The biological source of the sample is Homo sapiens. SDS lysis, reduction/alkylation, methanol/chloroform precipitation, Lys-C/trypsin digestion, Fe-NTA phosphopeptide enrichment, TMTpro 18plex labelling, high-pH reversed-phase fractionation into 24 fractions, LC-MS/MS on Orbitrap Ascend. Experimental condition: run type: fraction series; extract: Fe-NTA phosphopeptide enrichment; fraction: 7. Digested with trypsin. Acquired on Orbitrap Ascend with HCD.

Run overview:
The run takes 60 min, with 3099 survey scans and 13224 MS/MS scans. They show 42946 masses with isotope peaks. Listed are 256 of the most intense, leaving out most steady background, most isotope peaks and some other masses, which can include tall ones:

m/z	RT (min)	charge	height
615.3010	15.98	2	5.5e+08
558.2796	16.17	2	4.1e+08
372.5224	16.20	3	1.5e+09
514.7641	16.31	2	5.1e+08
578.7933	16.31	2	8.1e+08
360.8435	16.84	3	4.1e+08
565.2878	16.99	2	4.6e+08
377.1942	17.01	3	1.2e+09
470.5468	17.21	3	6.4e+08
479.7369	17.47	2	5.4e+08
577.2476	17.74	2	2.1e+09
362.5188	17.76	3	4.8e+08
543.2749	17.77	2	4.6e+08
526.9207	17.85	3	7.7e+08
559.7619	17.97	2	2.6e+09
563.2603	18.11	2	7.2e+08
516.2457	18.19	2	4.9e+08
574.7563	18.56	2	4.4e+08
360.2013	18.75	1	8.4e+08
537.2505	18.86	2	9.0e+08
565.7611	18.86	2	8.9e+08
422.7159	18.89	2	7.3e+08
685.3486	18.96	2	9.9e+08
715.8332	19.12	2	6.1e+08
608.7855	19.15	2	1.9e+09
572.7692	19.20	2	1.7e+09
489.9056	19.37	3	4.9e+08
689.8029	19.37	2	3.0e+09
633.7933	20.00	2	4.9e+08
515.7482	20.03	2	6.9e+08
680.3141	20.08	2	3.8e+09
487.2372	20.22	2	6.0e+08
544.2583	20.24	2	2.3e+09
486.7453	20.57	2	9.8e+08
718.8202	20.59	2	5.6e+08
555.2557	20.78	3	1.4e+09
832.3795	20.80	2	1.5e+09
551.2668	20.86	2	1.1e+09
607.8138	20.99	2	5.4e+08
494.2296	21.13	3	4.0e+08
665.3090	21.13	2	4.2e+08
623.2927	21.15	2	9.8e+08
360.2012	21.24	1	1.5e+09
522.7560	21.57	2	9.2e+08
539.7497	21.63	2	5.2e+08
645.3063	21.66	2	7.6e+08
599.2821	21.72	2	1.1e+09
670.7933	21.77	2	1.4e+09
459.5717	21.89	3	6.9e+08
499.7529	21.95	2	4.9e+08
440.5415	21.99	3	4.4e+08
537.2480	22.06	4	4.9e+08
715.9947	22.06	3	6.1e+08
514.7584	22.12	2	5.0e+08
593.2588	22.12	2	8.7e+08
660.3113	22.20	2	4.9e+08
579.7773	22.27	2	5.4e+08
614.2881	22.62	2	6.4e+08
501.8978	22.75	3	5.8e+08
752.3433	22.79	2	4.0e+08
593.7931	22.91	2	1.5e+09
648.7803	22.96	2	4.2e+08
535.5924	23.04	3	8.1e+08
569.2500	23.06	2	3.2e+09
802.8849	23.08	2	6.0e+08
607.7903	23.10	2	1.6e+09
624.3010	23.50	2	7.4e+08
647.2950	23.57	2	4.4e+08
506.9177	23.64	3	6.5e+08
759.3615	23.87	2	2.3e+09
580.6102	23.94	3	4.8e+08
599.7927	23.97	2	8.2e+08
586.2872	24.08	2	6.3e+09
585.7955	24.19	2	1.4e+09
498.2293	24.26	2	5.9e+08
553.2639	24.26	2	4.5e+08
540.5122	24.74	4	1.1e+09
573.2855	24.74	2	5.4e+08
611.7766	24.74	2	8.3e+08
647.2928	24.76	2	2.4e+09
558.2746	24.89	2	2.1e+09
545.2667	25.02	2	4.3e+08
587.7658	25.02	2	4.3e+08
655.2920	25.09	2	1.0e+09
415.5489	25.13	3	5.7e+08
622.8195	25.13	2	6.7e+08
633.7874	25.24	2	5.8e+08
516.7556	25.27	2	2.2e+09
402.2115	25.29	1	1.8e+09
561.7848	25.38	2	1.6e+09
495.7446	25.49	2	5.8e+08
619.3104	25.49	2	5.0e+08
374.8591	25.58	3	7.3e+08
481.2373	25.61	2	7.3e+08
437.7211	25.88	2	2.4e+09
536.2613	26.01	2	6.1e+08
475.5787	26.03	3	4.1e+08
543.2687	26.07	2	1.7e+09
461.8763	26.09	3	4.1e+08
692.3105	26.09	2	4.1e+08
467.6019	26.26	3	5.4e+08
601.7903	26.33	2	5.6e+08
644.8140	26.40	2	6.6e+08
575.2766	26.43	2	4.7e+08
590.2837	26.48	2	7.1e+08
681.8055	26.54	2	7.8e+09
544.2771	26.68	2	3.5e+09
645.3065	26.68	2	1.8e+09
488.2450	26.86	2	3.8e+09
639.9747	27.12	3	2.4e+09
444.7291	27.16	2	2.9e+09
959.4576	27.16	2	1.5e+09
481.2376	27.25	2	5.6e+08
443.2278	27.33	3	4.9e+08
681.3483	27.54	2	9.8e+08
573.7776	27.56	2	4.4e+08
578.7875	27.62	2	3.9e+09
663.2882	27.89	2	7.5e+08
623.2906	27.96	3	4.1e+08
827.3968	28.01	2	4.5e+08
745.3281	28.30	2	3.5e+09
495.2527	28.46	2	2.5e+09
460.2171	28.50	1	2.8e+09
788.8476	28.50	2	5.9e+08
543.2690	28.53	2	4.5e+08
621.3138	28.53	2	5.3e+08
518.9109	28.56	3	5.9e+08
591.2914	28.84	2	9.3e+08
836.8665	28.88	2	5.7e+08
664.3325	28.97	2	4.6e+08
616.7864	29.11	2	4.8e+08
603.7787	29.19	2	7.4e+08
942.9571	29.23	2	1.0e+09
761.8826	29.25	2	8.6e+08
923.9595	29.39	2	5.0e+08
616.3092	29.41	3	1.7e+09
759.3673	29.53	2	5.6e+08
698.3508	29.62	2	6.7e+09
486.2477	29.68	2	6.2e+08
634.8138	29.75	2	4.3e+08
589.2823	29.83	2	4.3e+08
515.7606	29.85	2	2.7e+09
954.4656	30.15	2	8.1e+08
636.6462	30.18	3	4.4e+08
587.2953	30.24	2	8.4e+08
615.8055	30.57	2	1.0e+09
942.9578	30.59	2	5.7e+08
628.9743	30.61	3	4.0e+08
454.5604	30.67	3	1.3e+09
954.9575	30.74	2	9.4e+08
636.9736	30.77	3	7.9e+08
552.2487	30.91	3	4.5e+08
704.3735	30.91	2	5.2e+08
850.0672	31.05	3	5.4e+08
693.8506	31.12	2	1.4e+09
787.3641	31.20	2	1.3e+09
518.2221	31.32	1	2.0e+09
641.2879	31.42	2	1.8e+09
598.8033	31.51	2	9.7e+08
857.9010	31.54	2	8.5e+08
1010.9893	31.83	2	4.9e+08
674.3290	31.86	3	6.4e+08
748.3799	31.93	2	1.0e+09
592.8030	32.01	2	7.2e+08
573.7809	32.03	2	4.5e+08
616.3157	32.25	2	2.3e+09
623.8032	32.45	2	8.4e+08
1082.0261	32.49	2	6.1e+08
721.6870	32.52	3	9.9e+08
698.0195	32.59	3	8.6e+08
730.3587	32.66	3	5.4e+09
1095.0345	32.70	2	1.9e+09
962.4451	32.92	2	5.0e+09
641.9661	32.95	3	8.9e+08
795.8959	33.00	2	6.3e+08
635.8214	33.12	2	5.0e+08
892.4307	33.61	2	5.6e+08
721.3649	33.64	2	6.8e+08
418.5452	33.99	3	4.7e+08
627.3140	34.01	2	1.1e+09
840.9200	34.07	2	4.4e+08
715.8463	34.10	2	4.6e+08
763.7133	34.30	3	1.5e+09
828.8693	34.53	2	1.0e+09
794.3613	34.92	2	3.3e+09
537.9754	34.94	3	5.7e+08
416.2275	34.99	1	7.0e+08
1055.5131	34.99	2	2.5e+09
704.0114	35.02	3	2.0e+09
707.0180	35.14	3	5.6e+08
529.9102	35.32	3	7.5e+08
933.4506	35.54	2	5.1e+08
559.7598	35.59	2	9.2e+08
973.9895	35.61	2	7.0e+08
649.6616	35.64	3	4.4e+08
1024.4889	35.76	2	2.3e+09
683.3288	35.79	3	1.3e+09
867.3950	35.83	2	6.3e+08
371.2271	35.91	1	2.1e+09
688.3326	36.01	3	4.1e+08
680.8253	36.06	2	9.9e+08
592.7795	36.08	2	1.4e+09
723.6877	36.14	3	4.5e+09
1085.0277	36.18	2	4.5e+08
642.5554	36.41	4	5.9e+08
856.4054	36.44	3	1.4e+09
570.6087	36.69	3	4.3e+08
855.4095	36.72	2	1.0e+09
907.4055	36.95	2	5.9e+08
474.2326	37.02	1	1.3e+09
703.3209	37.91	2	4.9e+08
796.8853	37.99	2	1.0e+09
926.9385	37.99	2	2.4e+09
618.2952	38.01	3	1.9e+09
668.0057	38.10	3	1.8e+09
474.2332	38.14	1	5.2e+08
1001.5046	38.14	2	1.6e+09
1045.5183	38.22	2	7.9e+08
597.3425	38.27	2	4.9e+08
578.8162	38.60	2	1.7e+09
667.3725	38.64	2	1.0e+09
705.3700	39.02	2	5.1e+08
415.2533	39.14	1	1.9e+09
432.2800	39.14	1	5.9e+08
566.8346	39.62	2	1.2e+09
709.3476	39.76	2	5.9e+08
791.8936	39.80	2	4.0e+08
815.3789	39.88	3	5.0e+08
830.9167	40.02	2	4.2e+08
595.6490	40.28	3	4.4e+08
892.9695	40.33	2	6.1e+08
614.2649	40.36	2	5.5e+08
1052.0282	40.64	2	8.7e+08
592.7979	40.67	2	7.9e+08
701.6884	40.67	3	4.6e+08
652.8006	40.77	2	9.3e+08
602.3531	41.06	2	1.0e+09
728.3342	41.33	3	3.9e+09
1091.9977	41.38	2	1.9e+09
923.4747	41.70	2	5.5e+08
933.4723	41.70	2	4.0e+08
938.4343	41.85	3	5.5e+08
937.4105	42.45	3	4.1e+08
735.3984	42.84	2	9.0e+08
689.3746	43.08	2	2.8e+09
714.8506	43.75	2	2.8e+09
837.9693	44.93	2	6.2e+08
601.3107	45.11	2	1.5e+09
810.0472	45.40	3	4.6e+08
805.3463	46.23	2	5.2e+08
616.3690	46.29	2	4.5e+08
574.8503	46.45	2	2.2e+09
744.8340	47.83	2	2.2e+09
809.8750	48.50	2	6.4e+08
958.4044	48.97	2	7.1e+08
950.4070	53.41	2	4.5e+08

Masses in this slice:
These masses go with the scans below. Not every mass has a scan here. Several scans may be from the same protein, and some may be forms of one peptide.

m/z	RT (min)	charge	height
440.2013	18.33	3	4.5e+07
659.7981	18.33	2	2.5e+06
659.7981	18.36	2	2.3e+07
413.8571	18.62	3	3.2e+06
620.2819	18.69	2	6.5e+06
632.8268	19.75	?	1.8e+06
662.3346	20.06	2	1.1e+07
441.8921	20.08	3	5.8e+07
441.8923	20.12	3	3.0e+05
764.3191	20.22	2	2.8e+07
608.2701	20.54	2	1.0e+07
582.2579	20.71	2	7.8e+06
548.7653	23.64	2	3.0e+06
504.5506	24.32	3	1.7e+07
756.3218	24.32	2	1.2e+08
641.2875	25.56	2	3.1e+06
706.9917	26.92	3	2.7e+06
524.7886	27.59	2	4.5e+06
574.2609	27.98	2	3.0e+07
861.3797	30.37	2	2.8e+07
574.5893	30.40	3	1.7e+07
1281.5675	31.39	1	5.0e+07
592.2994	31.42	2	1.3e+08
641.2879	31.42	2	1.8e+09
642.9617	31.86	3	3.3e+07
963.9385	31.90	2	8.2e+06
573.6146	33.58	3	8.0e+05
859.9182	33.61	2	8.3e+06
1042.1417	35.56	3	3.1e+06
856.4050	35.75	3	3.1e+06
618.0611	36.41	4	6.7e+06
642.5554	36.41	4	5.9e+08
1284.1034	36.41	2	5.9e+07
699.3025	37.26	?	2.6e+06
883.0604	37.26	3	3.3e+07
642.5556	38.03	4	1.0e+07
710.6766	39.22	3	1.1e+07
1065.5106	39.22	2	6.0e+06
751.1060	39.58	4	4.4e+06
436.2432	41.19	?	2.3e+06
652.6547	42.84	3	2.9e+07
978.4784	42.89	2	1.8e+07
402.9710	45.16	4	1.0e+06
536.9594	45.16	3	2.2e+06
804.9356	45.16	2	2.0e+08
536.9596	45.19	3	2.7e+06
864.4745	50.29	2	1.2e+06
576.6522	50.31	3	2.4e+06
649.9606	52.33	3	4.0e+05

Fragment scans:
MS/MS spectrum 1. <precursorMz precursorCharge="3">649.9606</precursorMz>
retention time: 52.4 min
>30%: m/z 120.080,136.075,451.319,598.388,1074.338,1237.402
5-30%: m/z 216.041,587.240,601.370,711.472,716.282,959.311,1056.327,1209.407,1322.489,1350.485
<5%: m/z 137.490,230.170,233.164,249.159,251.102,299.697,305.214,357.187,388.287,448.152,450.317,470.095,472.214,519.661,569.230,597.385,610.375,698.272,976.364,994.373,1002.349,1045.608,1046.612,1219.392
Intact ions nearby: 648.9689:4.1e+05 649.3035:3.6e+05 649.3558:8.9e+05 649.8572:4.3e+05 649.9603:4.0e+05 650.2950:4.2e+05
Match: (+42.01)-GTRDDEY(+79.97)DYLFK(+304.21)
Confidence in the match: near certain, 98%
Close rivals: nothing close
Protein: Ras-related protein Rab-11B (RAB11B, Q15907) (or a close relative)
Marked peaks:
120.080 → imm(F)
136.075 → imm(Y)
216.041 → imm(Y(ph))
299.697 → y2(2+)
305.214 → tag ion
357.187 → b3
451.319 → y1
472.214 → b4
569.230 → b5-H2O
587.240 → b5
598.388 → y2
698.272 → b6-H2O
711.472 → y3
716.282 → b6
959.311 → b7
1056.327 → b8-H2O
1074.338 → b8
1209.407 → a9
1219.392 → b9-H2O
1237.402 → b9
1322.489 → a10
1350.485 → b10

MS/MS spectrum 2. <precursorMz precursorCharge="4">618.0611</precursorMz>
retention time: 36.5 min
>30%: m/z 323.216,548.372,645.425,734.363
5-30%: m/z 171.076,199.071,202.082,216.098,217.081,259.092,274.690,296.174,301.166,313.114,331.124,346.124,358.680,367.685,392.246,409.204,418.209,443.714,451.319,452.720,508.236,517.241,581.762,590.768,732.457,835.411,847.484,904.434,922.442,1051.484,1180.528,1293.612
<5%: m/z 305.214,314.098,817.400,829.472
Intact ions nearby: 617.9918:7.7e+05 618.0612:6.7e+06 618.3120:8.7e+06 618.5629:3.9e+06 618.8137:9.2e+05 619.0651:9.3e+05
Match: (+304.21)-SAS(-18.01)SDTSEELNSQDSPPK(+304.21)
Confidence in the match: toss-up, 40%
Close rivals: (+304.21)-SASS(-18.01)DTSEELNSQDSPPK(+304.21) - toss-up, 40%
Positional isomers that this scan does not fully resolve.
Protein: Na(+)/H(+) exchange regulatory cofactor NHE-RF1 (NHERF1, O14745), if the peptide is right
Marked peaks (best match):
199.071 → DT-H2O internal
202.082 → NS internal
216.098 → SQ internal
217.081 → DT internal
259.092 → EE internal
274.690 → y2(2+)
305.214 → tag ion
313.114 → SQD-H2O internal
323.216 → y3(2+)
331.124 → SQD internal
346.124 → SEE internal
392.246 → b1
451.319 → y1
548.372 → y2
645.425 → y3
732.457 → y4
734.363 → b5
817.400 → b6-H2O
829.472 → y5-H2O
835.411 → b6
847.484 → y5
904.434 → b7-H2O
922.442 → b7
1051.484 → b8
1180.528 → b9
1293.612 → b10

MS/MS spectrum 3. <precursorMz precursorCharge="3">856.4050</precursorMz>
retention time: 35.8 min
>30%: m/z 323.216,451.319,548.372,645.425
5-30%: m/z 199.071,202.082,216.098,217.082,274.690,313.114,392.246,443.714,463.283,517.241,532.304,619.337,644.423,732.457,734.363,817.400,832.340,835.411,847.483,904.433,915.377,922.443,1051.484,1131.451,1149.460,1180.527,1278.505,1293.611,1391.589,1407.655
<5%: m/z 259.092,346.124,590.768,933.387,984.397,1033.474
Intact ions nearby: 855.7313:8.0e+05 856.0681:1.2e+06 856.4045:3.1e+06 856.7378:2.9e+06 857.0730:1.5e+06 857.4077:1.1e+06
Match: (+304.21)-SAS(+79.97)SDTSEELNSQDSPPK(+304.21)
Confidence in the match: likely, 75%
Close rivals: (+304.21)-SASS(+79.97)DTSEELNSQDSPPK(+304.21) - long shot, 20%
Positional isomers that this scan does not fully resolve.
Protein: Na(+)/H(+) exchange regulatory cofactor NHE-RF1 (NHERF1, O14745)
Marked peaks (best match):
199.071 → DT-H2O internal
202.082 → NS internal
216.098 → SQ internal
217.082 → DT internal
259.092 → EE internal
274.690 → y2(2+)
323.216 → y3(2+)
346.124 → SEE internal
392.246 → b1
451.319 → y1
463.283 → b2
532.304 → b3-H3PO4
548.372 → y2
619.337 → b4-H3PO4
645.425 → y3
732.457 → y4
734.363 → b5-H3PO4
832.340 → b5
835.411 → b6-H3PO4
847.483 → y5
915.377 → b6-H2O
922.443 → b7-H3PO4
933.387 → b6
1051.484 → b8-H3PO4
1131.451 → b8-H2O
1149.460 → b8
1180.527 → b9-H3PO4
1278.505 → b9
1293.611 → b10-H3PO4
1391.589 → b10
1407.655 → b11-H3PO4

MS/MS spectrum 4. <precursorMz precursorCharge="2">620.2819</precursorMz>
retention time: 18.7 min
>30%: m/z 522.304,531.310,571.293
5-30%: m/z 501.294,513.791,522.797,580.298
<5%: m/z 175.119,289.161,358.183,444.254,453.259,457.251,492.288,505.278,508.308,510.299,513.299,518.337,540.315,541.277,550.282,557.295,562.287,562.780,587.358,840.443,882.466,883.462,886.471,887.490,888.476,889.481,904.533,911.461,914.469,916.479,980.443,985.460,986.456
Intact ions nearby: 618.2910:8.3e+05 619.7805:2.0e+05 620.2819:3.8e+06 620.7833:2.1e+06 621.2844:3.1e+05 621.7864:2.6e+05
Match: (+304.21)-GRS(+79.97)VS(+79.97)GGR
Confidence in the match: near certain, 99%
Close rivals: nothing close
Protein: RNA-binding protein FXR1 (FXR1, P51114)
Marked peaks:
175.119 → y1
289.161 → y3
358.183 → y4-H3PO4
457.251 → y5-H3PO4
518.337 → b2
571.293 → p-H3PO4(2+)
587.358 → b3-H3PO4

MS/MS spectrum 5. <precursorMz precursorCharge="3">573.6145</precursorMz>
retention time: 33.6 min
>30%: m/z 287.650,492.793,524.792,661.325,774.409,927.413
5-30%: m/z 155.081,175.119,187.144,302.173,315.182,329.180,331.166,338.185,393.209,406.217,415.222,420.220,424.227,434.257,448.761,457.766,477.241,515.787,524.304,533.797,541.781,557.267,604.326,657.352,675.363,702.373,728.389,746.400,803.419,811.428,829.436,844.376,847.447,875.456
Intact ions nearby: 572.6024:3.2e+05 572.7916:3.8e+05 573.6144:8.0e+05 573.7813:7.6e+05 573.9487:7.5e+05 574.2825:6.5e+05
Match: (+304.21)-ETS(+79.97)AATLSPGASSR
Confidence in the match: toss-up, 55%
Close rivals: (+304.21)-ET(+79.97)SAATLSPGASSR - toss-up, 40%
Positional isomers that this scan does not fully resolve.
Protein: Testis-expressed protein 264 (TEX264, Q9Y6I9)
Marked peaks (best match):
155.081 → PG internal
175.119 → y1
287.650 → y6(2+)
302.173 → TLS internal
331.166 → y7(2+)
420.220 → y4
434.257 → b1
477.241 → y5
557.267 → y6-NH3
604.326 → b3-H3PO4
661.325 → y7
675.363 → b4-H3PO4
746.400 → b5-H3PO4
774.409 → y8
844.376 → b5
847.447 → b6-H3PO4
875.456 → y9
927.413 → b6-H2O

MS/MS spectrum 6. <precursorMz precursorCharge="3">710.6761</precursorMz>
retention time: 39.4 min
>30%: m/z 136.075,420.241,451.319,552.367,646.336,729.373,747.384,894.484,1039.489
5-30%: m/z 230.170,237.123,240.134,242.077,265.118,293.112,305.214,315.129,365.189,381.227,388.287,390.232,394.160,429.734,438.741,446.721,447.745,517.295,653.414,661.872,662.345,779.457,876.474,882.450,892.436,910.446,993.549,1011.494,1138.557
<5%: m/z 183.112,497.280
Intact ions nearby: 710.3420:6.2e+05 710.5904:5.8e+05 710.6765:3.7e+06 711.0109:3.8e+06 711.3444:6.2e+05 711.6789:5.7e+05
Match: (+304.21)-DPETYEVDS(+79.97)GTTK(+304.21)
Confidence in the match: near certain, 98%
Close rivals: nothing close
Protein: DNA-directed RNA polymerase I subunit RPA43 (POLR1F, Q3B726)
Marked peaks:
136.075 → imm(Y)
237.123 → TY-CO internal
265.118 → TY internal
293.112 → YE internal
305.214 → tag ion
390.232 → y5-H3PO4(2+)
394.160 → ETY internal
420.241 → b1
447.745 → y6-H3PO4(2+)
451.319 → y1
497.280 → y7-H3PO4(2+)
517.295 → b2
552.367 → y2
646.336 → b3
653.414 → y3
729.373 → b4-H2O
747.384 → b4
779.457 → y5-H3PO4
882.450 → a5
892.436 → b5-H2O
894.484 → y6-H3PO4
910.446 → b5
993.549 → y7-H3PO4
1011.494 → a6
1039.489 → b6
1138.557 → b7

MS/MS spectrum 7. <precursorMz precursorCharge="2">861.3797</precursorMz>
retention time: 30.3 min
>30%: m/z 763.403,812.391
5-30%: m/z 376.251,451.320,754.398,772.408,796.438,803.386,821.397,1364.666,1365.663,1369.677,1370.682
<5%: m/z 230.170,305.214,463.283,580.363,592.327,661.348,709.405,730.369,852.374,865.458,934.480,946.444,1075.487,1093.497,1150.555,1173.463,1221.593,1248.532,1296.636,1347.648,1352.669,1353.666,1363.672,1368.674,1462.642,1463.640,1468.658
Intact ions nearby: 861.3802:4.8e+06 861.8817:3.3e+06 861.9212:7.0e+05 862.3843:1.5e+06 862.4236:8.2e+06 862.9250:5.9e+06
Match: (+304.21)-ASES(+79.97)S(+79.97)SEEK(+304.21)
Confidence in the match: very likely, 95%
Close rivals: nothing close
Protein: Protein SON (SON, P18583)
Marked peaks:
305.214 → tag ion
376.251 → b1
451.320 → y1
463.283 → b2
580.363 → y2
592.327 → b3
661.348 → b4-H3PO4
709.405 → y3
796.438 → y4
812.391 → p-H3PO4(2+)
852.374 → p-H2O(2+)
865.458 → y5-H3PO4
1173.463 → b8-H3PO4
1248.532 → y8-H3PO4

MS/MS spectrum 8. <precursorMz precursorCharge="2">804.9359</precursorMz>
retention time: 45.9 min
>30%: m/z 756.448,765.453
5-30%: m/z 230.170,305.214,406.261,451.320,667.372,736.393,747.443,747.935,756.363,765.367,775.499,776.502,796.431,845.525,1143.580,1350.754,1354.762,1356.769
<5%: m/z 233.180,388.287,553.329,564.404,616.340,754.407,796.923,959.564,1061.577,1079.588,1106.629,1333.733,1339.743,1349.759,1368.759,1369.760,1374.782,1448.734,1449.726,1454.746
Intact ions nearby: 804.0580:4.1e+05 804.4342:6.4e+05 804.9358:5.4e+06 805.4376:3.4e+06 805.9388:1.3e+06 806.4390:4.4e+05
Match: (+304.21)-TFNS(+79.97)PNLK(+304.21)
Confidence in the match: near certain, 99%
Close rivals: nothing close
Protein: Roundabout homolog 1 (ROBO1, Q9Y6N7)
Marked peaks:
305.214 → tag ion
406.261 → b1
451.320 → y1
553.329 → b2
564.404 → y2
667.372 → b3
736.393 → b4-H3PO4
775.499 → y4

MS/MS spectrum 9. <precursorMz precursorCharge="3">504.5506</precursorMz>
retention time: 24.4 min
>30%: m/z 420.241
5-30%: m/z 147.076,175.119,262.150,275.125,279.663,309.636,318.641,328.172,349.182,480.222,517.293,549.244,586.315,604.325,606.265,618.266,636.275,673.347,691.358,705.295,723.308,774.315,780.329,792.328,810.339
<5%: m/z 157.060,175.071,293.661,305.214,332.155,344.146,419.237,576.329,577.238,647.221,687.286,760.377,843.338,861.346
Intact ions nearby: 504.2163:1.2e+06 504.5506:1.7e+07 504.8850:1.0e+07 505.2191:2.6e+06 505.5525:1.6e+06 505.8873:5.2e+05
Match: (+304.21)-DPSSSSS(+79.97)MSSR
Confidence in the match: near certain, 98%
Close rivals: nothing close
Protein: Roundabout homolog 1 (ROBO1, Q9Y6N7)
Marked peaks:
147.076 → SS-CO internal
157.060 → SS-H2O internal
175.071 → SS internal
175.119 → y1
262.150 → y2
275.125 → y5-H3PO4(2+)
305.214 → tag ion
318.641 → y6-H3PO4(2+)
332.155 → y3-NH3
349.182 → y3
420.241 → b1
480.222 → y4
517.293 → b2
549.244 → y5-H3PO4
576.329 → a3
586.315 → b3-H2O
604.325 → b3
636.275 → y6-H3PO4
647.221 → y5
673.347 → b4-H2O
691.358 → b4
723.308 → y7-H3PO4
760.377 → b5-H2O
810.339 → y8-H3PO4

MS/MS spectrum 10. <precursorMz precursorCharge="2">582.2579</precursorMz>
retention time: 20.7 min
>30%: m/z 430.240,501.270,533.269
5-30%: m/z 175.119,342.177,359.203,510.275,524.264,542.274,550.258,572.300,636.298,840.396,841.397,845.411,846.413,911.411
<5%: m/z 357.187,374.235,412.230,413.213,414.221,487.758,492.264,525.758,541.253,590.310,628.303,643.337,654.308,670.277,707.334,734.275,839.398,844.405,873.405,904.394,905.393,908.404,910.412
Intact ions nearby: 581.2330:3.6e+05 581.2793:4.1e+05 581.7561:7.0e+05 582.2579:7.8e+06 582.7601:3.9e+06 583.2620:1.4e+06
Match: (+304.21)-S(+79.97)M(+15.99)DAPSR
Confidence in the match: near certain, 99%
Close rivals: nothing close
Protein: U2 snRNP-associated SURP motif-containing protein (U2SURP, O15042)
Marked peaks:
175.119 → y1
342.177 → y3-NH3
359.203 → y3
412.230 → y4-H2O
413.213 → y4-NH3
430.240 → y4
533.269 → p-H3PO4(2+)
550.258 → p-CH4SO(2+)
628.303 → y6-CH4SO
636.298 → b3-H3PO4
670.277 → b3-CH4SO
707.334 → b4-H3PO4
734.275 → b3

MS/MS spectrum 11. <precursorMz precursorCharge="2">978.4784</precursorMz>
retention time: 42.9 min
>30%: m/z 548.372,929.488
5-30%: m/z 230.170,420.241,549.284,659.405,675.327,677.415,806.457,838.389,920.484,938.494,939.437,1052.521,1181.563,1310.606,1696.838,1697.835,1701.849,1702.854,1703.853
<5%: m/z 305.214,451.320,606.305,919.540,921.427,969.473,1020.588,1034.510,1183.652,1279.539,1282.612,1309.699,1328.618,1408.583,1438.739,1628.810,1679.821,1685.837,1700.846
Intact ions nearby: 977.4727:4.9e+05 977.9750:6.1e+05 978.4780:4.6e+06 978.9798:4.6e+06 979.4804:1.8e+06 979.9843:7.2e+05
Match: (+304.21)-DEGS(+79.97)YTLEEPK(+304.21)
Confidence in the match: near certain, 99%
Close rivals: nothing close
Protein: Syndecan-3 (SDC3, O75056)
Marked peaks:
305.214 → tag ion
420.241 → b1
451.320 → y1
548.372 → y2
549.284 → b2
606.305 → b3
659.405 → y3-H2O
675.327 → b4-H3PO4
677.415 → y3
806.457 → y4
838.389 → b5-H3PO4
919.540 → y5
929.488 → p-H3PO4(2+)
939.437 → b6-H3PO4
969.473 → p-H2O(2+)
1020.588 → y6
1052.521 → b7-H3PO4
1181.563 → b8-H3PO4
1183.652 → y7
1279.539 → b8
1309.699 → y9-H3PO4
1310.606 → b9-H3PO4
1408.583 → b9
1438.739 → y10-H3PO4

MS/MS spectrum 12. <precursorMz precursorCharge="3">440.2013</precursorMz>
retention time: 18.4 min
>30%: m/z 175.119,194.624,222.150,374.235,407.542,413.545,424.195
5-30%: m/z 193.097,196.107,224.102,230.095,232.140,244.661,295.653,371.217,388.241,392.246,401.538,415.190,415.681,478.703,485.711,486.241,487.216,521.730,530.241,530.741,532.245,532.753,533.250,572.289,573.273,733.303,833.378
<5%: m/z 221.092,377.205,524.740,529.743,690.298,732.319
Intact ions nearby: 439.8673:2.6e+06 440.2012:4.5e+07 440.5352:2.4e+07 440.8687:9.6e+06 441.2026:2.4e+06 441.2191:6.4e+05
Match: (+304.21)-S(+79.97)PC(+57.02)SDGRR
Confidence in the match: near certain, 99%
Close rivals: nothing close
Protein: IQ domain-containing protein E (IQCE, Q6IPM2)
Marked peaks:
175.119 → y1
194.624 → y3(2+)
295.653 → y5(2+)
371.217 → y3-NH3
388.241 → y3
407.542 → p-H3PO4(3+)
415.190 → y7-H2O(2+)
415.681 → y7-NH3(2+)
424.195 → y7(2+)
486.241 → y4-NH3
572.289 → y5-H2O
573.273 → y5-NH3
732.319 → y6-H2O
733.303 → y6-NH3
833.378 → b5-H3PO4

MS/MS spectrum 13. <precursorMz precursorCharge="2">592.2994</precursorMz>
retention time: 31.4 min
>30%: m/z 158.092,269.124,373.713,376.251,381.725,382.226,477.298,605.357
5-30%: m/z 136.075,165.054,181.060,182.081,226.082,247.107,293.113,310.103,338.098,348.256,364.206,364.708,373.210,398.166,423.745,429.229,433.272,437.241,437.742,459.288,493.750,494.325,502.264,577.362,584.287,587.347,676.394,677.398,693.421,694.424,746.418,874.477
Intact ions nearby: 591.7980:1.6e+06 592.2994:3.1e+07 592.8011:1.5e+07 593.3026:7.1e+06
Match: (+304.21)-ATQAS(-18.01)QEY
Confidence in the match: very likely, 90%
Close rivals: nothing close
Protein: Histone H2AX (H2AX, P16104)
Marked peaks:
136.075 → imm(Y)
182.081 → y1
269.124 → QAS(-18.01) internal
293.113 → y2-H2O
348.256 → a1
376.251 → b1
398.166 → AS(-18.01)QE internal
459.288 → b2-H2O
477.298 → b2
577.362 → a3
587.347 → b3-H2O
605.357 → b3
676.394 → b4

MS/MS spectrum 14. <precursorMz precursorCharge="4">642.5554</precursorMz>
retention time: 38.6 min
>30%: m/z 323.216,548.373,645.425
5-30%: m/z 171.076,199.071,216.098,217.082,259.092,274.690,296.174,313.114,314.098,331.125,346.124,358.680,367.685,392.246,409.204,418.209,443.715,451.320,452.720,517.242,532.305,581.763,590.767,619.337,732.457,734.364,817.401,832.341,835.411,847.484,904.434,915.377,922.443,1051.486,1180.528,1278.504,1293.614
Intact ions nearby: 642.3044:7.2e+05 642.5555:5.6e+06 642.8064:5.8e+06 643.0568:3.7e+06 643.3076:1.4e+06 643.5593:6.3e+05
Match: (+304.21)-SAS(+79.97)SDTSEELNSQDSPPK(+304.21)
Confidence in the match: likely, 80%
Close rivals: (+304.21)-SASS(+79.97)DTSEELNSQDSPPK(+304.21) - long shot, 15%
Positional isomers that this scan does not fully resolve.
Protein: Na(+)/H(+) exchange regulatory cofactor NHE-RF1 (NHERF1, O14745)
Marked peaks (best match):
199.071 → DT-H2O internal
216.098 → SQ internal
217.082 → DT internal
259.092 → EE internal
274.690 → y2(2+)
313.114 → SQD-H2O internal
323.216 → y3(2+)
331.125 → SQD internal
346.124 → SEE internal
392.246 → b1
451.320 → y1
532.305 → b3-H3PO4
548.373 → y2
619.337 → b4-H3PO4
645.425 → y3
732.457 → y4
734.364 → b5-H3PO4
832.341 → b5
835.411 → b6-H3PO4
847.484 → y5
915.377 → b6-H2O
922.443 → b7-H3PO4
1051.486 → b8-H3PO4
1180.528 → b9-H3PO4
1278.504 → b9
1293.614 → b10-H3PO4

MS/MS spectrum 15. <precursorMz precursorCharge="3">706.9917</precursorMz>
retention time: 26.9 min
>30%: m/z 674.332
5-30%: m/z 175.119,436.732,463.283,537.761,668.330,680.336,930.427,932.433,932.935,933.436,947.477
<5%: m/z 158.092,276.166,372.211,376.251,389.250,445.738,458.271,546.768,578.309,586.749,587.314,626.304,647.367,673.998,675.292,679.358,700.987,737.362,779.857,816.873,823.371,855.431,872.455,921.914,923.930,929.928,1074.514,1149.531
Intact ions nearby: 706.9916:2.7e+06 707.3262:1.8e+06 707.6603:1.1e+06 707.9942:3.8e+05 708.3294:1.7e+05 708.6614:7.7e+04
Match: (+304.21)-ASPSQGDSDERES(+79.97)LTR
Confidence in the match: near certain, 99%
Close rivals: nothing close
Protein: Zinc finger E-box-binding homeobox 1 (ZEB1, P37275)
Marked peaks:
158.092 → y1-NH3
175.119 → y1
276.166 → y2
372.211 → y6-H3PO4(2+)
376.251 → b1
389.250 → y3
436.732 → y7-H3PO4(2+)
458.271 → y4-H3PO4
463.283 → b2
537.761 → y9-H3PO4(2+)
586.749 → y9(2+)
587.314 → y5-H3PO4
647.367 → b4
674.332 → p-H3PO4(3+)
700.987 → p-H2O(3+)
779.857 → y14-H3PO4(2+)
816.873 → b13-H3PO4(2+)
872.455 → y7-H3PO4
923.930 → b15-H3PO4(2+)
947.477 → b7
1074.514 → y9-H3PO4
1149.531 → b9

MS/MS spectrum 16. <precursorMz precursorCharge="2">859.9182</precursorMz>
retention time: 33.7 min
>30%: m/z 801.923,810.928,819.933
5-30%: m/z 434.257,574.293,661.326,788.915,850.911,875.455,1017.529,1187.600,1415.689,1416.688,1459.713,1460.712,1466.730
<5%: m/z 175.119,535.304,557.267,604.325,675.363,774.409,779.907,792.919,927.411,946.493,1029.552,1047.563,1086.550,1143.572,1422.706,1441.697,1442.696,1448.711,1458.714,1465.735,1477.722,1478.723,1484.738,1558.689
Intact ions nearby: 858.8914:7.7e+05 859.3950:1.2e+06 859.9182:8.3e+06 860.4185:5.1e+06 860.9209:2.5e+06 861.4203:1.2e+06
Match: (+304.21)-ETS(+79.97)AATLSPGASSR
Confidence in the match: near certain, 98%
Close rivals: nothing close
Protein: Testis-expressed protein 264 (TEX264, Q9Y6I9)
Marked peaks:
175.119 → y1
434.257 → b1
535.304 → b2
557.267 → y6-NH3
574.293 → y6
604.325 → b3-H3PO4
661.326 → y7
675.363 → b4-H3PO4
774.409 → y8
810.928 → p-H3PO4(2+)
850.911 → p-H2O(2+)
875.455 → y9
927.411 → b6-H2O
946.493 → y10
1017.529 → y11
1047.563 → b8-H3PO4
1086.550 → y12-H3PO4
1187.600 → y13-H3PO4

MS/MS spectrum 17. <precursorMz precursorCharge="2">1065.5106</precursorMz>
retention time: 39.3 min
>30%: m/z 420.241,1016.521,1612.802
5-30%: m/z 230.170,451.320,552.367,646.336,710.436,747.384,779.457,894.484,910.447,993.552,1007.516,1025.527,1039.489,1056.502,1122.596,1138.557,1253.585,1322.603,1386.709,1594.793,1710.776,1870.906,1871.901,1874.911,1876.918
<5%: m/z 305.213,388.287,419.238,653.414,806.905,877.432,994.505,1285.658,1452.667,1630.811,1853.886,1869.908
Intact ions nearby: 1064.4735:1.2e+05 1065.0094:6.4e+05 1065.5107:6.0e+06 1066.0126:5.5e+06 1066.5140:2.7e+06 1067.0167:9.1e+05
The same neutral mass as scan 6, at another charge and at about the same time. Shared peaks include that scan's b3, b4, b5, b6, b7, y1, y2 and y3.
Match: (+304.21)-DPETYEVDS(+79.97)GTTK(+304.21)
Confidence in the match: near certain, 99%
Close rivals: nothing close
Protein: DNA-directed RNA polymerase I subunit RPA43 (POLR1F, Q3B726)
Marked peaks:
305.213 → tag ion
420.241 → b1
451.320 → y1
552.367 → y2
646.336 → b3
653.414 → y3
710.436 → y4
747.384 → b4
779.457 → y5-H3PO4
806.905 → y12-H3PO4(2+)
877.432 → y5
894.484 → y6-H3PO4
910.447 → b5
993.552 → y7-H3PO4
1016.521 → p-H3PO4(2+)
1039.489 → b6
1056.502 → p-H2O(2+)
1122.596 → y8-H3PO4
1138.557 → b7
1253.585 → b8
1285.658 → y9-H3PO4
1322.603 → b9-H3PO4
1386.709 → y10-H3PO4
1612.802 → y12-H3PO4
1710.776 → y12

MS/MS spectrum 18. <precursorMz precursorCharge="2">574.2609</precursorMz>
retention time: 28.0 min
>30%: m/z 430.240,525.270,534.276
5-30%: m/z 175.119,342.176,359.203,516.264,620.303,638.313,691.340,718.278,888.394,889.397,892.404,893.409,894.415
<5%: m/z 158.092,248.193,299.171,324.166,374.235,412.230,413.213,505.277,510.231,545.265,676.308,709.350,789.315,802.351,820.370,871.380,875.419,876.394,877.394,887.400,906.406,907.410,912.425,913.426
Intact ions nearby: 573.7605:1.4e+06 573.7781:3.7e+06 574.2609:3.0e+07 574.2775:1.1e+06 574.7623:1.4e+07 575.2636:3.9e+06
Against scan 10, this peptide measures about 15.99 Da lighter. The peaks in common include scan 10's y1, y3 and y4. Shifted by that mass: that scan's b3 to 718.278.
Match: (+304.21)-S(+79.97)MDAPSR
Confidence in the match: near certain, 99%
Close rivals: nothing close
Protein: U2 snRNP-associated SURP motif-containing protein (U2SURP, O15042)
Marked peaks:
158.092 → y1-NH3
175.119 → y1
342.176 → y3-NH3
359.203 → y3
412.230 → y4-H2O
413.213 → y4-NH3
430.240 → y4
505.277 → b2-H3PO4
525.270 → p-H3PO4(2+)
545.265 → y5
620.303 → b3-H3PO4
676.308 → y6
691.340 → b4-H3PO4
718.278 → b3
789.315 → b4
875.419 → b6-H3PO4

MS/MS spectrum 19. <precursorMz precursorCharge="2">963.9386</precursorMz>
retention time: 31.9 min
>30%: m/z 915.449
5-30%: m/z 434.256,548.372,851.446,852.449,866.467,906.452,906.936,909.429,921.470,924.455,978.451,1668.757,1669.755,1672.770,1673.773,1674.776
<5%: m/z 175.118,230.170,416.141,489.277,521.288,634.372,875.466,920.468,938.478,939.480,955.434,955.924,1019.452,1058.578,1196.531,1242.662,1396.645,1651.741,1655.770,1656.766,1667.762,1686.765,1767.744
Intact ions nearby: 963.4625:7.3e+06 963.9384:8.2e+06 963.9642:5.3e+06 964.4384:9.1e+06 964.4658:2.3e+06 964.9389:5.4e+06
Match: (+304.21)-ESLC(+57.02)DS(+79.97)PHQNLSR
Confidence in the match: near certain, 99%
Close rivals: nothing close
Protein: U2 snRNP-associated SURP motif-containing protein (U2SURP, O15042)
Marked peaks:
175.118 → y1
434.256 → b1
489.277 → y4
521.288 → b2
634.372 → b3
851.446 → y7
909.429 → b5
920.468 → y8-H3PO4
978.451 → b6-H3PO4

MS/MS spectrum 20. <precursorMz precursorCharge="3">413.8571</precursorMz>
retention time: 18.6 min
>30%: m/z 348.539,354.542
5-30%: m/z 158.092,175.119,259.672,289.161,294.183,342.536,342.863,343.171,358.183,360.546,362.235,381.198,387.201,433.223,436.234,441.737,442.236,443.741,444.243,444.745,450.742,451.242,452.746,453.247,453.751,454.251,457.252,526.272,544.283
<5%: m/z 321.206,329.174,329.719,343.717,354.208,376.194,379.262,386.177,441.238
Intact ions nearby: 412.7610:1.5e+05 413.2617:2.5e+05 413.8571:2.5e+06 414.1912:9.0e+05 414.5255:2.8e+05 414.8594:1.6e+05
Match: (+304.21)-GRS(+79.97)VS(+79.97)GGR
Confidence in the match: near certain, 99%
Close rivals: nothing close
Protein: RNA-binding protein FXR1 (FXR1, P51114)
Marked peaks:
158.092 → y1-NH3
175.119 → y1
259.672 → b2(2+)
289.161 → y3
294.183 → b3-H3PO4(2+)
343.171 → b3(2+)
343.717 → b4-H3PO4(2+)
358.183 → y4-H3PO4
362.235 → b1
381.198 → p-H3PO4(3+)
457.252 → y5-H3PO4

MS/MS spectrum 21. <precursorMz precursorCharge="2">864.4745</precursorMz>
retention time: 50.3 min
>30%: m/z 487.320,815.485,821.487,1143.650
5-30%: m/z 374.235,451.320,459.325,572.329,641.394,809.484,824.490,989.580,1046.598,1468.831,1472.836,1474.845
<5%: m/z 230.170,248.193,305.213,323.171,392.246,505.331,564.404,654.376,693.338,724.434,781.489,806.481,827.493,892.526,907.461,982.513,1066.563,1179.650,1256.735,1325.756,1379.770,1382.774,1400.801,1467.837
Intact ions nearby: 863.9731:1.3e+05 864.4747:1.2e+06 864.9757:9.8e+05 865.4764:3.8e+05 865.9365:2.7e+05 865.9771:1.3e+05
Match: (+304.21)-S(+79.97)LPGPAPC(+57.02)LK(+304.21)
Confidence in the match: near certain, 99%
Close rivals: nothing close
Protein: AMP deaminase 2 (AMPD2, Q01433)
Marked peaks:
305.213 → tag ion
323.171 → PGPA internal
451.320 → y1
487.320 → b2-H3PO4
564.404 → y2
572.329 → y8(2+)
641.394 → b4-H3PO4
724.434 → y3
809.484 → b6-H3PO4
815.485 → p-H3PO4(2+)
821.487 → y4
892.526 → y5
907.461 → b6
989.580 → y6
1046.598 → y7
1066.563 → b8-H3PO4
1143.650 → y8
1179.650 → b9-H3PO4
1256.735 → y9

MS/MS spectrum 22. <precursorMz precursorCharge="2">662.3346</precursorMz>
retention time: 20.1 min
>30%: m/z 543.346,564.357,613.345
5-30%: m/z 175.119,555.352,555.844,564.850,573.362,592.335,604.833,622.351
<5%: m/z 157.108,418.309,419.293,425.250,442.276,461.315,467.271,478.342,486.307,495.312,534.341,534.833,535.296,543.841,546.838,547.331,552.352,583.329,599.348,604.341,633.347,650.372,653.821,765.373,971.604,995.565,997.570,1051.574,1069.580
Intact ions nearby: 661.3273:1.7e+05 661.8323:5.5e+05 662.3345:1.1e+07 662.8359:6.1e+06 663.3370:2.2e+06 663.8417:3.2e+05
Match: (+304.21)-RS(+79.97)RS(+79.97)VVR
Confidence in the match: near certain, 99%
Close rivals: nothing close
Protein: Protein SON (SON, P18583)
Marked peaks:
157.108 → y1-H2O
175.119 → y1
442.276 → y4-H3PO4
461.315 → b1
613.345 → p-H3PO4(2+)
653.821 → p-NH3(2+)
765.373 → y6-H3PO4
1051.574 → b6-H3PO4

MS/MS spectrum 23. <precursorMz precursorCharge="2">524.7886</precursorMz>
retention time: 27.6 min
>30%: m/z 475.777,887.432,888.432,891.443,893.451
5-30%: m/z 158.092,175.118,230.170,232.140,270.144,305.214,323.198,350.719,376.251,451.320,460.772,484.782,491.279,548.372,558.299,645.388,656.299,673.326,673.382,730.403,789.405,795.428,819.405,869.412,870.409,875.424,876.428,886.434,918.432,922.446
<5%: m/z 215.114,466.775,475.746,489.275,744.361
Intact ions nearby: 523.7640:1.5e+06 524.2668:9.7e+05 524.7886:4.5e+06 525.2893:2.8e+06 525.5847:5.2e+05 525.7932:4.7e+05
Match: (+304.21)-ADS(-18.01)IGSGR
Confidence in the match: very likely, 90%
Close rivals: nothing close
Protein: Arf-GAP with GTPase, ANK repeat and PH domain-containing protein 1 (AGAP1, Q9UPQ3)
Marked peaks:
158.092 → y1-NH3
175.118 → y1
215.114 → y2-NH3
232.140 → y2
305.214 → tag ion
376.251 → b1
489.275 → y5
491.279 → b2
558.299 → y6
645.388 → a4
656.299 → y7-NH3
673.326 → y7
673.382 → b4
730.403 → b5

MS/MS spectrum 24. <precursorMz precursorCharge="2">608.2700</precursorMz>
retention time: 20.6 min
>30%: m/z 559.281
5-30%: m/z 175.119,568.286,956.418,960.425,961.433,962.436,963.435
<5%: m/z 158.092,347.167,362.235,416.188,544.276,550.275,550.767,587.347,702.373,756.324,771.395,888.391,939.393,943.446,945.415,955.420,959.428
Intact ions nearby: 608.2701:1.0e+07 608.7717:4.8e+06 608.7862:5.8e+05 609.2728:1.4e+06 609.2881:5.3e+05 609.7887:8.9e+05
Match: (+304.21)-GPQDS(+79.97)GDR
Confidence in the match: near certain, 99%
Close rivals: nothing close
Protein: CRACD-like protein (CRACDL, Q6NV74)
Marked peaks:
158.092 → y1-NH3
175.119 → y1
347.167 → y3
362.235 → b1
416.188 → y4-H3PO4
559.281 → p-H3PO4(2+)
587.347 → b3
702.373 → b4
756.324 → y7-H3PO4
771.395 → b5-H3PO4
943.446 → b7-H3PO4

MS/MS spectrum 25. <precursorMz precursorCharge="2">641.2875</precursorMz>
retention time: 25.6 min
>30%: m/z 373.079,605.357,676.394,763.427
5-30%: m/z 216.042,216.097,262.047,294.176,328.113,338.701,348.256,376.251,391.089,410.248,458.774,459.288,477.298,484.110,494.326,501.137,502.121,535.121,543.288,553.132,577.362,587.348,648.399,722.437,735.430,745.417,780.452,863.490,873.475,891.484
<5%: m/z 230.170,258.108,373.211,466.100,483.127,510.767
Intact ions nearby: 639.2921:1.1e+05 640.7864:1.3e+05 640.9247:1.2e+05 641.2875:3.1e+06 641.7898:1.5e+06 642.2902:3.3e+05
Relative to scan 13, the neutral mass is about 97.98 Da heavier. Shared peaks include scan 13's b1, b2, b3 and b4.
Match: (+304.21)-ATQASQEY(+79.97)
Confidence in the match: near certain, 99%
Close rivals: nothing close
Protein: Histone H2AX (H2AX, P16104)
Marked peaks:
216.042 → imm(Y(ph))
216.097 → SQ internal
258.108 → QE internal
262.047 → y1
348.256 → a1
373.079 → y2-H2O
376.251 → b1
391.089 → y2
459.288 → b2-H2O
477.298 → b2
501.137 → y3-H2O
502.121 → y3-NH3
577.362 → a3
587.348 → b3-H2O
605.357 → b3
648.399 → a4
676.394 → b4
735.430 → a5
745.417 → b5-H2O
763.427 → b5
863.490 → a6
873.475 → b6-H2O
891.484 → b6

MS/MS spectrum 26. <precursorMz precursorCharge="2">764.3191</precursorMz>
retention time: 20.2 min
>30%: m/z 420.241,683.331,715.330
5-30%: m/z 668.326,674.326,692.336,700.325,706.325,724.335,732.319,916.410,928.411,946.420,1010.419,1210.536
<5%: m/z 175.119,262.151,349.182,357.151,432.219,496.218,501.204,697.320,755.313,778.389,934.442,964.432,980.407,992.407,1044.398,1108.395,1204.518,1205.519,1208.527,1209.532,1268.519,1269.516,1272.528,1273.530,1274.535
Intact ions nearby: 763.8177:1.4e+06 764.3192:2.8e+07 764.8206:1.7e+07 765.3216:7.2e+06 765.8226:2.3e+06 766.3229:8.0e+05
Match: (+304.21)-DPSSSSS(+79.97)M(+15.99)SSR
Confidence in the match: toss-up, 45%
Close rivals: (+304.21)-DPSSSS(+79.97)SM(+15.99)SSR - toss-up, 45%
Positional isomers that this scan does not fully resolve.
Protein: Roundabout homolog 1 (ROBO1, Q9Y6N7)
Marked peaks (best match):
175.119 → y1
262.151 → y2
349.182 → y3
420.241 → b1
432.219 → y4-CH4SO
496.218 → y4
715.330 → p-H3PO4(2+)
732.319 → p-CH4SO(2+)
755.313 → p-H2O(2+)
778.389 → b5
934.442 → b7-H3PO4
1010.419 → y10-H3PO4
1044.398 → y10-CH4SO
1108.395 → y10

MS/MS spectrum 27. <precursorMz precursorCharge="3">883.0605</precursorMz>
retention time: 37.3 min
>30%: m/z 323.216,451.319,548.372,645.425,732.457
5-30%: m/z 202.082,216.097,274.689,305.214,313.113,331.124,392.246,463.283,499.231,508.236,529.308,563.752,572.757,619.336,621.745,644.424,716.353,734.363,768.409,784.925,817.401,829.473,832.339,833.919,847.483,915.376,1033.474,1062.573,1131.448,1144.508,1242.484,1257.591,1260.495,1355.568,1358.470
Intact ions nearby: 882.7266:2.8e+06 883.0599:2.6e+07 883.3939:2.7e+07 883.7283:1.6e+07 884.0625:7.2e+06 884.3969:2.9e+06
Match: (+304.21)-SAS(+79.97)SDT(+79.97)SEELNSQDSPPK(+304.21)
Confidence in the match: long shot, 35%
Close rivals: (+304.21)-SASS(+79.97)DT(+79.97)SEELNSQDSPPK(+304.21) - long shot, 30%; (+304.21)-SASS(+79.97)DTS(+79.97)EELNSQDSPPK(+304.21) - long shot, 15%; (+304.21)-SAS(+79.97)SDTS(+79.97)EELNSQDSPPK(+304.21) - long shot, 15%
Positional isomers that this scan does not fully resolve.
Protein: Na(+)/H(+) exchange regulatory cofactor NHE-RF1 (NHERF1, O14745)
Marked peaks (best match):
202.082 → NS internal
216.097 → SQ internal
274.689 → y2(2+)
305.214 → tag ion
313.113 → SQD-H2O internal
323.216 → y3(2+)
331.124 → SQD internal
392.246 → b1
451.319 → y1
463.283 → b2
548.372 → y2
619.336 → b4-H3PO4
645.425 → y3
732.457 → y4
734.363 → b5-H3PO4
829.473 → y5-H2O
832.339 → b5
847.483 → y5
915.376 → b6-H3PO4
1062.573 → y7
1131.448 → b8-H3PO4
1260.495 → b9-H3PO4
1358.470 → b9

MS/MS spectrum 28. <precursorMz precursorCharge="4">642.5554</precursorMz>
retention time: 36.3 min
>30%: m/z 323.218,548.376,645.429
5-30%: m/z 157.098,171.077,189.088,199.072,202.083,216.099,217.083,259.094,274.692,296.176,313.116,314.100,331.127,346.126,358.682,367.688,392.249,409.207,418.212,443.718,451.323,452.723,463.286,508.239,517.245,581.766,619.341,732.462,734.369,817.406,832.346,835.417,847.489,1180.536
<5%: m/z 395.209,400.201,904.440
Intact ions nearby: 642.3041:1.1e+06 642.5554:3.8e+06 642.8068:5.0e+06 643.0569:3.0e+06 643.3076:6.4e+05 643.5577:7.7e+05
Match: (+304.21)-SAS(+79.97)SDTSEELNSQDSPPK(+304.21)
Confidence in the match: likely, 70%
Close rivals: (+304.21)-SASS(+79.97)DTSEELNSQDSPPK(+304.21) - long shot, 30%
Positional isomers that this scan does not fully resolve.
Protein: Na(+)/H(+) exchange regulatory cofactor NHE-RF1 (NHERF1, O14745)
Marked peaks (best match):
171.077 → TS-H2O internal
189.088 → TS internal
199.072 → DT-H2O internal
202.083 → NS internal
216.099 → SQ internal
217.083 → DT internal
259.094 → EE internal
274.692 → y2(2+)
313.116 → SQD-H2O internal
323.218 → y3(2+)
331.127 → SQD internal
346.126 → SEE internal
392.249 → b1
451.323 → y1
463.286 → b2
548.376 → y2
619.341 → b4-H3PO4
645.429 → y3
732.462 → y4
734.369 → b5-H3PO4
832.346 → b5
835.417 → b6-H3PO4
847.489 → y5
1180.536 → b9-H3PO4

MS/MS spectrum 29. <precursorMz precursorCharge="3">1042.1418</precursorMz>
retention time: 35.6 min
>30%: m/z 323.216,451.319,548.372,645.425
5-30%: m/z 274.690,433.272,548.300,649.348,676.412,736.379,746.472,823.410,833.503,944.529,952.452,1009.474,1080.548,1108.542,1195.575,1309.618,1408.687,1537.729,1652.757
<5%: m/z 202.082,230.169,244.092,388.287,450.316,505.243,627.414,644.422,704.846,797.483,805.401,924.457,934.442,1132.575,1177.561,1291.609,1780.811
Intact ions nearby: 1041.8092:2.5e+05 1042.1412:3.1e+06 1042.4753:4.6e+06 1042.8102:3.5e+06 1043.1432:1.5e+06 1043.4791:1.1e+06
Match: (+304.21)-QDTSSEGVSNVEDQNDS(+79.97)DSTPPK(+304.21)
Confidence in the match: near certain, 98%
Close rivals: nothing close
Protein: Zinc finger E-box-binding homeobox 1 (ZEB1, P37275)
Marked peaks:
202.082 → SN internal
244.092 → DQ internal
274.690 → y2(2+)
323.216 → y3(2+)
433.272 → b1
451.319 → y1
548.300 → b2
548.372 → y2
627.414 → y3-H2O
645.425 → y3
649.348 → b3
736.379 → b4
746.472 → y4
805.401 → b5-H2O
823.410 → b5
833.503 → y5
924.457 → a6
934.442 → b6-H2O
952.452 → b6
1009.474 → b7
1080.548 → a8
1108.542 → b8
1132.575 → y8-H3PO4
1177.561 → b9-H2O
1195.575 → b9
1291.609 → b10-H2O
1309.618 → b10
1408.687 → b11
1537.729 → b12
1652.757 → b13
1780.811 → b14

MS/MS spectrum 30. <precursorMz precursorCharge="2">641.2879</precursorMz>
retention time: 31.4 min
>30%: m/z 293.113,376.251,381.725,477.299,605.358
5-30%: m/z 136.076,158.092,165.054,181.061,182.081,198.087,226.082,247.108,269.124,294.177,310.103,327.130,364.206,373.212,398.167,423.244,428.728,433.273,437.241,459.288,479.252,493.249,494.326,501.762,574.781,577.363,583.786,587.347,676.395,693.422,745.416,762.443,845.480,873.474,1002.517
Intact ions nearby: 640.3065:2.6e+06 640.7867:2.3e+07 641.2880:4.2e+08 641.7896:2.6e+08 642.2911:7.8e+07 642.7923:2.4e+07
Same precursor as scan 25, but 6 min later. A modification may sit on another residue here, which would move the fragments between the two sites. Shared peaks include that scan's b1, b2, b3 and b4.
Match: (+304.21)-ATQAS(+79.97)QEY
Confidence in the match: near certain, 99%
Close rivals: nothing close
Protein: Histone H2AX (H2AX, P16104)
Marked peaks:
136.076 → imm(Y)
182.081 → y1
293.113 → y2-H2O
376.251 → b1
459.288 → b2-H2O
477.299 → b2
577.363 → a3
587.347 → b3-H2O
605.358 → b3
676.395 → b4
745.416 → b5-H3PO4
873.474 → b6-H3PO4
1002.517 → b7-H3PO4

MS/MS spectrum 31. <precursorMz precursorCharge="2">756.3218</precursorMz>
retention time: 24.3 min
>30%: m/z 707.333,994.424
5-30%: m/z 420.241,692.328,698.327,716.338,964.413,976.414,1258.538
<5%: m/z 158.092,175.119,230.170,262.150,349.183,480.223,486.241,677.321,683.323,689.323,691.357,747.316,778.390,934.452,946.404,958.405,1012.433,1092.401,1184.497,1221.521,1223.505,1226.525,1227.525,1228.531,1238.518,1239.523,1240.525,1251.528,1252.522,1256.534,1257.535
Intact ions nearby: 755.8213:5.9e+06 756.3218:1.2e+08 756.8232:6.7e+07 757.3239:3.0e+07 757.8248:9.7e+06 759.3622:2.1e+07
Match: (+304.21)-DPSSSSS(+79.97)MSSR
Confidence in the match: toss-up, 45%
Close rivals: (+304.21)-DPSSSS(+79.97)SMSSR - toss-up, 45%
Positional isomers that this scan does not fully resolve.
Protein: Roundabout homolog 1 (ROBO1, Q9Y6N7)
Marked peaks (best match):
158.092 → y1-NH3
175.119 → y1
262.150 → y2
349.183 → y3
420.241 → b1
480.223 → y4
691.357 → b4
707.333 → p-H3PO4(2+)
747.316 → p-H2O(2+)
778.390 → b5
994.424 → y10-H3PO4
1092.401 → y10

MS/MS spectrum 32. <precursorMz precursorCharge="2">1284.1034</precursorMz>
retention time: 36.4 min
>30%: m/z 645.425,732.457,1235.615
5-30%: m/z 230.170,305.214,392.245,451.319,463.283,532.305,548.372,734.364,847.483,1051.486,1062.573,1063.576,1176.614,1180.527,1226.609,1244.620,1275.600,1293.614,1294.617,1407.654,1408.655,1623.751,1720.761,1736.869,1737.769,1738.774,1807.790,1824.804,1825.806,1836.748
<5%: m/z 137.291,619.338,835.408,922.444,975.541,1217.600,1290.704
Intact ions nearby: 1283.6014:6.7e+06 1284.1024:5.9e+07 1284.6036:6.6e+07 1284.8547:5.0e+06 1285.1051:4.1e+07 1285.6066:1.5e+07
Match: (+304.21)-SAS(+79.97)SDTSEELNSQDSPPK(+304.21)
Confidence in the match: likely, 70%
Close rivals: (+304.21)-SASS(+79.97)DTSEELNSQDSPPK(+304.21) - long shot, 25%
Positional isomers that this scan does not fully resolve.
Protein: Na(+)/H(+) exchange regulatory cofactor NHE-RF1 (NHERF1, O14745)
Marked peaks (best match):
305.214 → tag ion
392.245 → b1
451.319 → y1
463.283 → b2
532.305 → b3-H3PO4
548.372 → y2
619.338 → b4-H3PO4
645.425 → y3
732.457 → y4
734.364 → b5-H3PO4
835.408 → b6-H3PO4
847.483 → y5
922.444 → b7-H3PO4
975.541 → y6
1051.486 → b8-H3PO4
1062.573 → y7
1176.614 → y8
1180.527 → b9-H3PO4
1275.600 → p-NH3(2+)
1293.614 → b10-H3PO4
1294.617 → b10-H3PO4+i
1407.654 → b11-H3PO4
1408.655 → b11-H3PO4+i
1737.769 → b14-H3PO4
1824.804 → b15-H3PO4

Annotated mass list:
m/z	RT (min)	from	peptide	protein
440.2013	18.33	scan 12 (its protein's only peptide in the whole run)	(+304.21)-S(+79.97)PC(+57.02)SDGRR	IQCE (rests on one peptide)
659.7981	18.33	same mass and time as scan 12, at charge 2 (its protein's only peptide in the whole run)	(+304.21)-S(+79.97)PC(+57.02)SDGRR	IQCE (rests on one peptide)
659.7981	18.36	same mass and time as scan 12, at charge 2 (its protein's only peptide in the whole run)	(+304.21)-S(+79.97)PC(+57.02)SDGRR	IQCE (rests on one peptide)
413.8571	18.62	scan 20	(+304.21)-GRS(+79.97)VS(+79.97)GGR	FXR1
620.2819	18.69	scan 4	(+304.21)-GRS(+79.97)VS(+79.97)GGR	FXR1
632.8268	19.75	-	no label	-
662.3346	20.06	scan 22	(+304.21)-RS(+79.97)RS(+79.97)VVR	SON
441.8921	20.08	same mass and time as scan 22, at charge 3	(+304.21)-RS(+79.97)RS(+79.97)VVR	SON
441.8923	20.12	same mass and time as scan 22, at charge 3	(+304.21)-RS(+79.97)RS(+79.97)VVR	SON
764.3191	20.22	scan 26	(+304.21)-DPSSSSS(+79.97)M(+15.99)SSR (site uncertain)	ROBO1
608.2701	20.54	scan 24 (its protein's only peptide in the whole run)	(+304.21)-GPQDS(+79.97)GDR	CRACDL (rests on one peptide)
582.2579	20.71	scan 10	(+304.21)-S(+79.97)M(+15.99)DAPSR	U2SURP
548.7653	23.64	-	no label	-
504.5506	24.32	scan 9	(+304.21)-DPSSSSS(+79.97)MSSR	ROBO1
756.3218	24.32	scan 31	(+304.21)-DPSSSSS(+79.97)MSSR (site uncertain)	ROBO1
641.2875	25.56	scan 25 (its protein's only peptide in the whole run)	(+304.21)-ATQASQEY(+79.97)	H2AX (rests on one peptide)
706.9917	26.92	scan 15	(+304.21)-ASPSQGDSDERES(+79.97)LTR	ZEB1
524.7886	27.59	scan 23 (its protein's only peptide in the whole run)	(+304.21)-ADS(-18.01)IGSGR	AGAP1 (rests on one peptide)
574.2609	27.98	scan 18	(+304.21)-S(+79.97)MDAPSR	U2SURP
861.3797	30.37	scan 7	(+304.21)-ASES(+79.97)S(+79.97)SEEK(+304.21)	SON
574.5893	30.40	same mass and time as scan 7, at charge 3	(+304.21)-ASES(+79.97)S(+79.97)SEEK(+304.21)	SON
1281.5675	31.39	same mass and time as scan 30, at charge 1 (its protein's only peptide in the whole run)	(+304.21)-ATQAS(+79.97)QEY	H2AX (rests on one peptide)
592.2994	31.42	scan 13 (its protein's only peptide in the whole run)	(+304.21)-ATQAS(-18.01)QEY	H2AX (rests on one peptide)
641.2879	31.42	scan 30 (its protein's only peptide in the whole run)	(+304.21)-ATQAS(+79.97)QEY	H2AX (rests on one peptide)
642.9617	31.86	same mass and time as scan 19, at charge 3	(+304.21)-ESLC(+57.02)DS(+79.97)PHQNLSR	U2SURP
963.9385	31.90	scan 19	(+304.21)-ESLC(+57.02)DS(+79.97)PHQNLSR	U2SURP
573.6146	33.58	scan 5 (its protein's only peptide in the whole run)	(+304.21)-ETS(+79.97)AATLSPGASSR (site uncertain)	TEX264 (rests on one peptide)
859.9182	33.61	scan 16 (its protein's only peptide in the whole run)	(+304.21)-ETS(+79.97)AATLSPGASSR	TEX264 (rests on one peptide)
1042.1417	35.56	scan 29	(+304.21)-QDTSSEGVSNVEDQNDS(+79.97)DSTPPK(+304.21)	ZEB1
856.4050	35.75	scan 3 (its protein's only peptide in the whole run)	(+304.21)-SAS(+79.97)SDTSEELNSQDSPPK(+304.21) (site uncertain)	NHERF1 (rests on one peptide)
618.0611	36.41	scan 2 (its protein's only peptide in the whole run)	(+304.21)-SAS(-18.01)SDTSEELNSQDSPPK(+304.21) (only a guess)	NHERF1, if the peptide is right (rests on one peptide)
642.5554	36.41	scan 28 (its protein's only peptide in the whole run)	(+304.21)-SAS(+79.97)SDTSEELNSQDSPPK(+304.21) (site uncertain)	NHERF1 (rests on one peptide)
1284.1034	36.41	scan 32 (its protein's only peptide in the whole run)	(+304.21)-SAS(+79.97)SDTSEELNSQDSPPK(+304.21) (site uncertain)	NHERF1 (rests on one peptide)
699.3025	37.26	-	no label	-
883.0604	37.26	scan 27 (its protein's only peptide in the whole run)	(+304.21)-SAS(+79.97)SDT(+79.97)SEELNSQDSPPK(+304.21) (site uncertain)	NHERF1 (rests on one peptide)
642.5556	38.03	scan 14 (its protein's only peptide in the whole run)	(+304.21)-SAS(+79.97)SDTSEELNSQDSPPK(+304.21) (site uncertain)	NHERF1 (rests on one peptide)
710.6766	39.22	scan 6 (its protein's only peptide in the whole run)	(+304.21)-DPETYEVDS(+79.97)GTTK(+304.21)	POLR1F (rests on one peptide)
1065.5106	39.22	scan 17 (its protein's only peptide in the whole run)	(+304.21)-DPETYEVDS(+79.97)GTTK(+304.21)	POLR1F (rests on one peptide)
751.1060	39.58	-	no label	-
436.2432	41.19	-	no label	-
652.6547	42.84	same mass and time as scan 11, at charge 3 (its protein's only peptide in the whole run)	(+304.21)-DEGS(+79.97)YTLEEPK(+304.21)	SDC3 (rests on one peptide)
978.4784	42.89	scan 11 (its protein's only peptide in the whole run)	(+304.21)-DEGS(+79.97)YTLEEPK(+304.21)	SDC3 (rests on one peptide)
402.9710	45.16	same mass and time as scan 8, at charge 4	(+304.21)-TFNS(+79.97)PNLK(+304.21)	ROBO1
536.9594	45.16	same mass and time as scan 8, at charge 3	(+304.21)-TFNS(+79.97)PNLK(+304.21)	ROBO1
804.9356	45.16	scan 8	(+304.21)-TFNS(+79.97)PNLK(+304.21)	ROBO1
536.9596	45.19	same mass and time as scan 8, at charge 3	(+304.21)-TFNS(+79.97)PNLK(+304.21)	ROBO1
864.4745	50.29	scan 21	(+304.21)-S(+79.97)LPGPAPC(+57.02)LK(+304.21)	AMPD2
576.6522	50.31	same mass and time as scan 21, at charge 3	(+304.21)-S(+79.97)LPGPAPC(+57.02)LK(+304.21)	AMPD2
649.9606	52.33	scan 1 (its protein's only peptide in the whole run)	(+42.01)-GTRDDEY(+79.97)DYLFK(+304.21)	RAB11B (or a close relative) (rests on one peptide)

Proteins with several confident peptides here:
- Scans 7 and 22: 2 peptides of Protein SON (SON, P18583). These scans cover residues 1779-1787 and 2000-2006 of its 2426 residues.
- Scans 8, 9, 26 and 31: 2 peptides of Roundabout homolog 1 (ROBO1, Q9Y6N7). These scans cover residues 1052-1059 and 1600-1610 of its 1651 residues.
- Scans 10, 18 and 19: 2 peptides of U2 snRNP-associated SURP motif-containing protein (U2SURP, O15042). These scans cover residues 62-74 and 244-250 of its 1029 residues.
- Scans 15 and 29: 2 peptides of Zinc finger E-box-binding homeobox 1 (ZEB1, P37275). These scans cover residues 871-893 and 1015-1030 of its 1124 residues.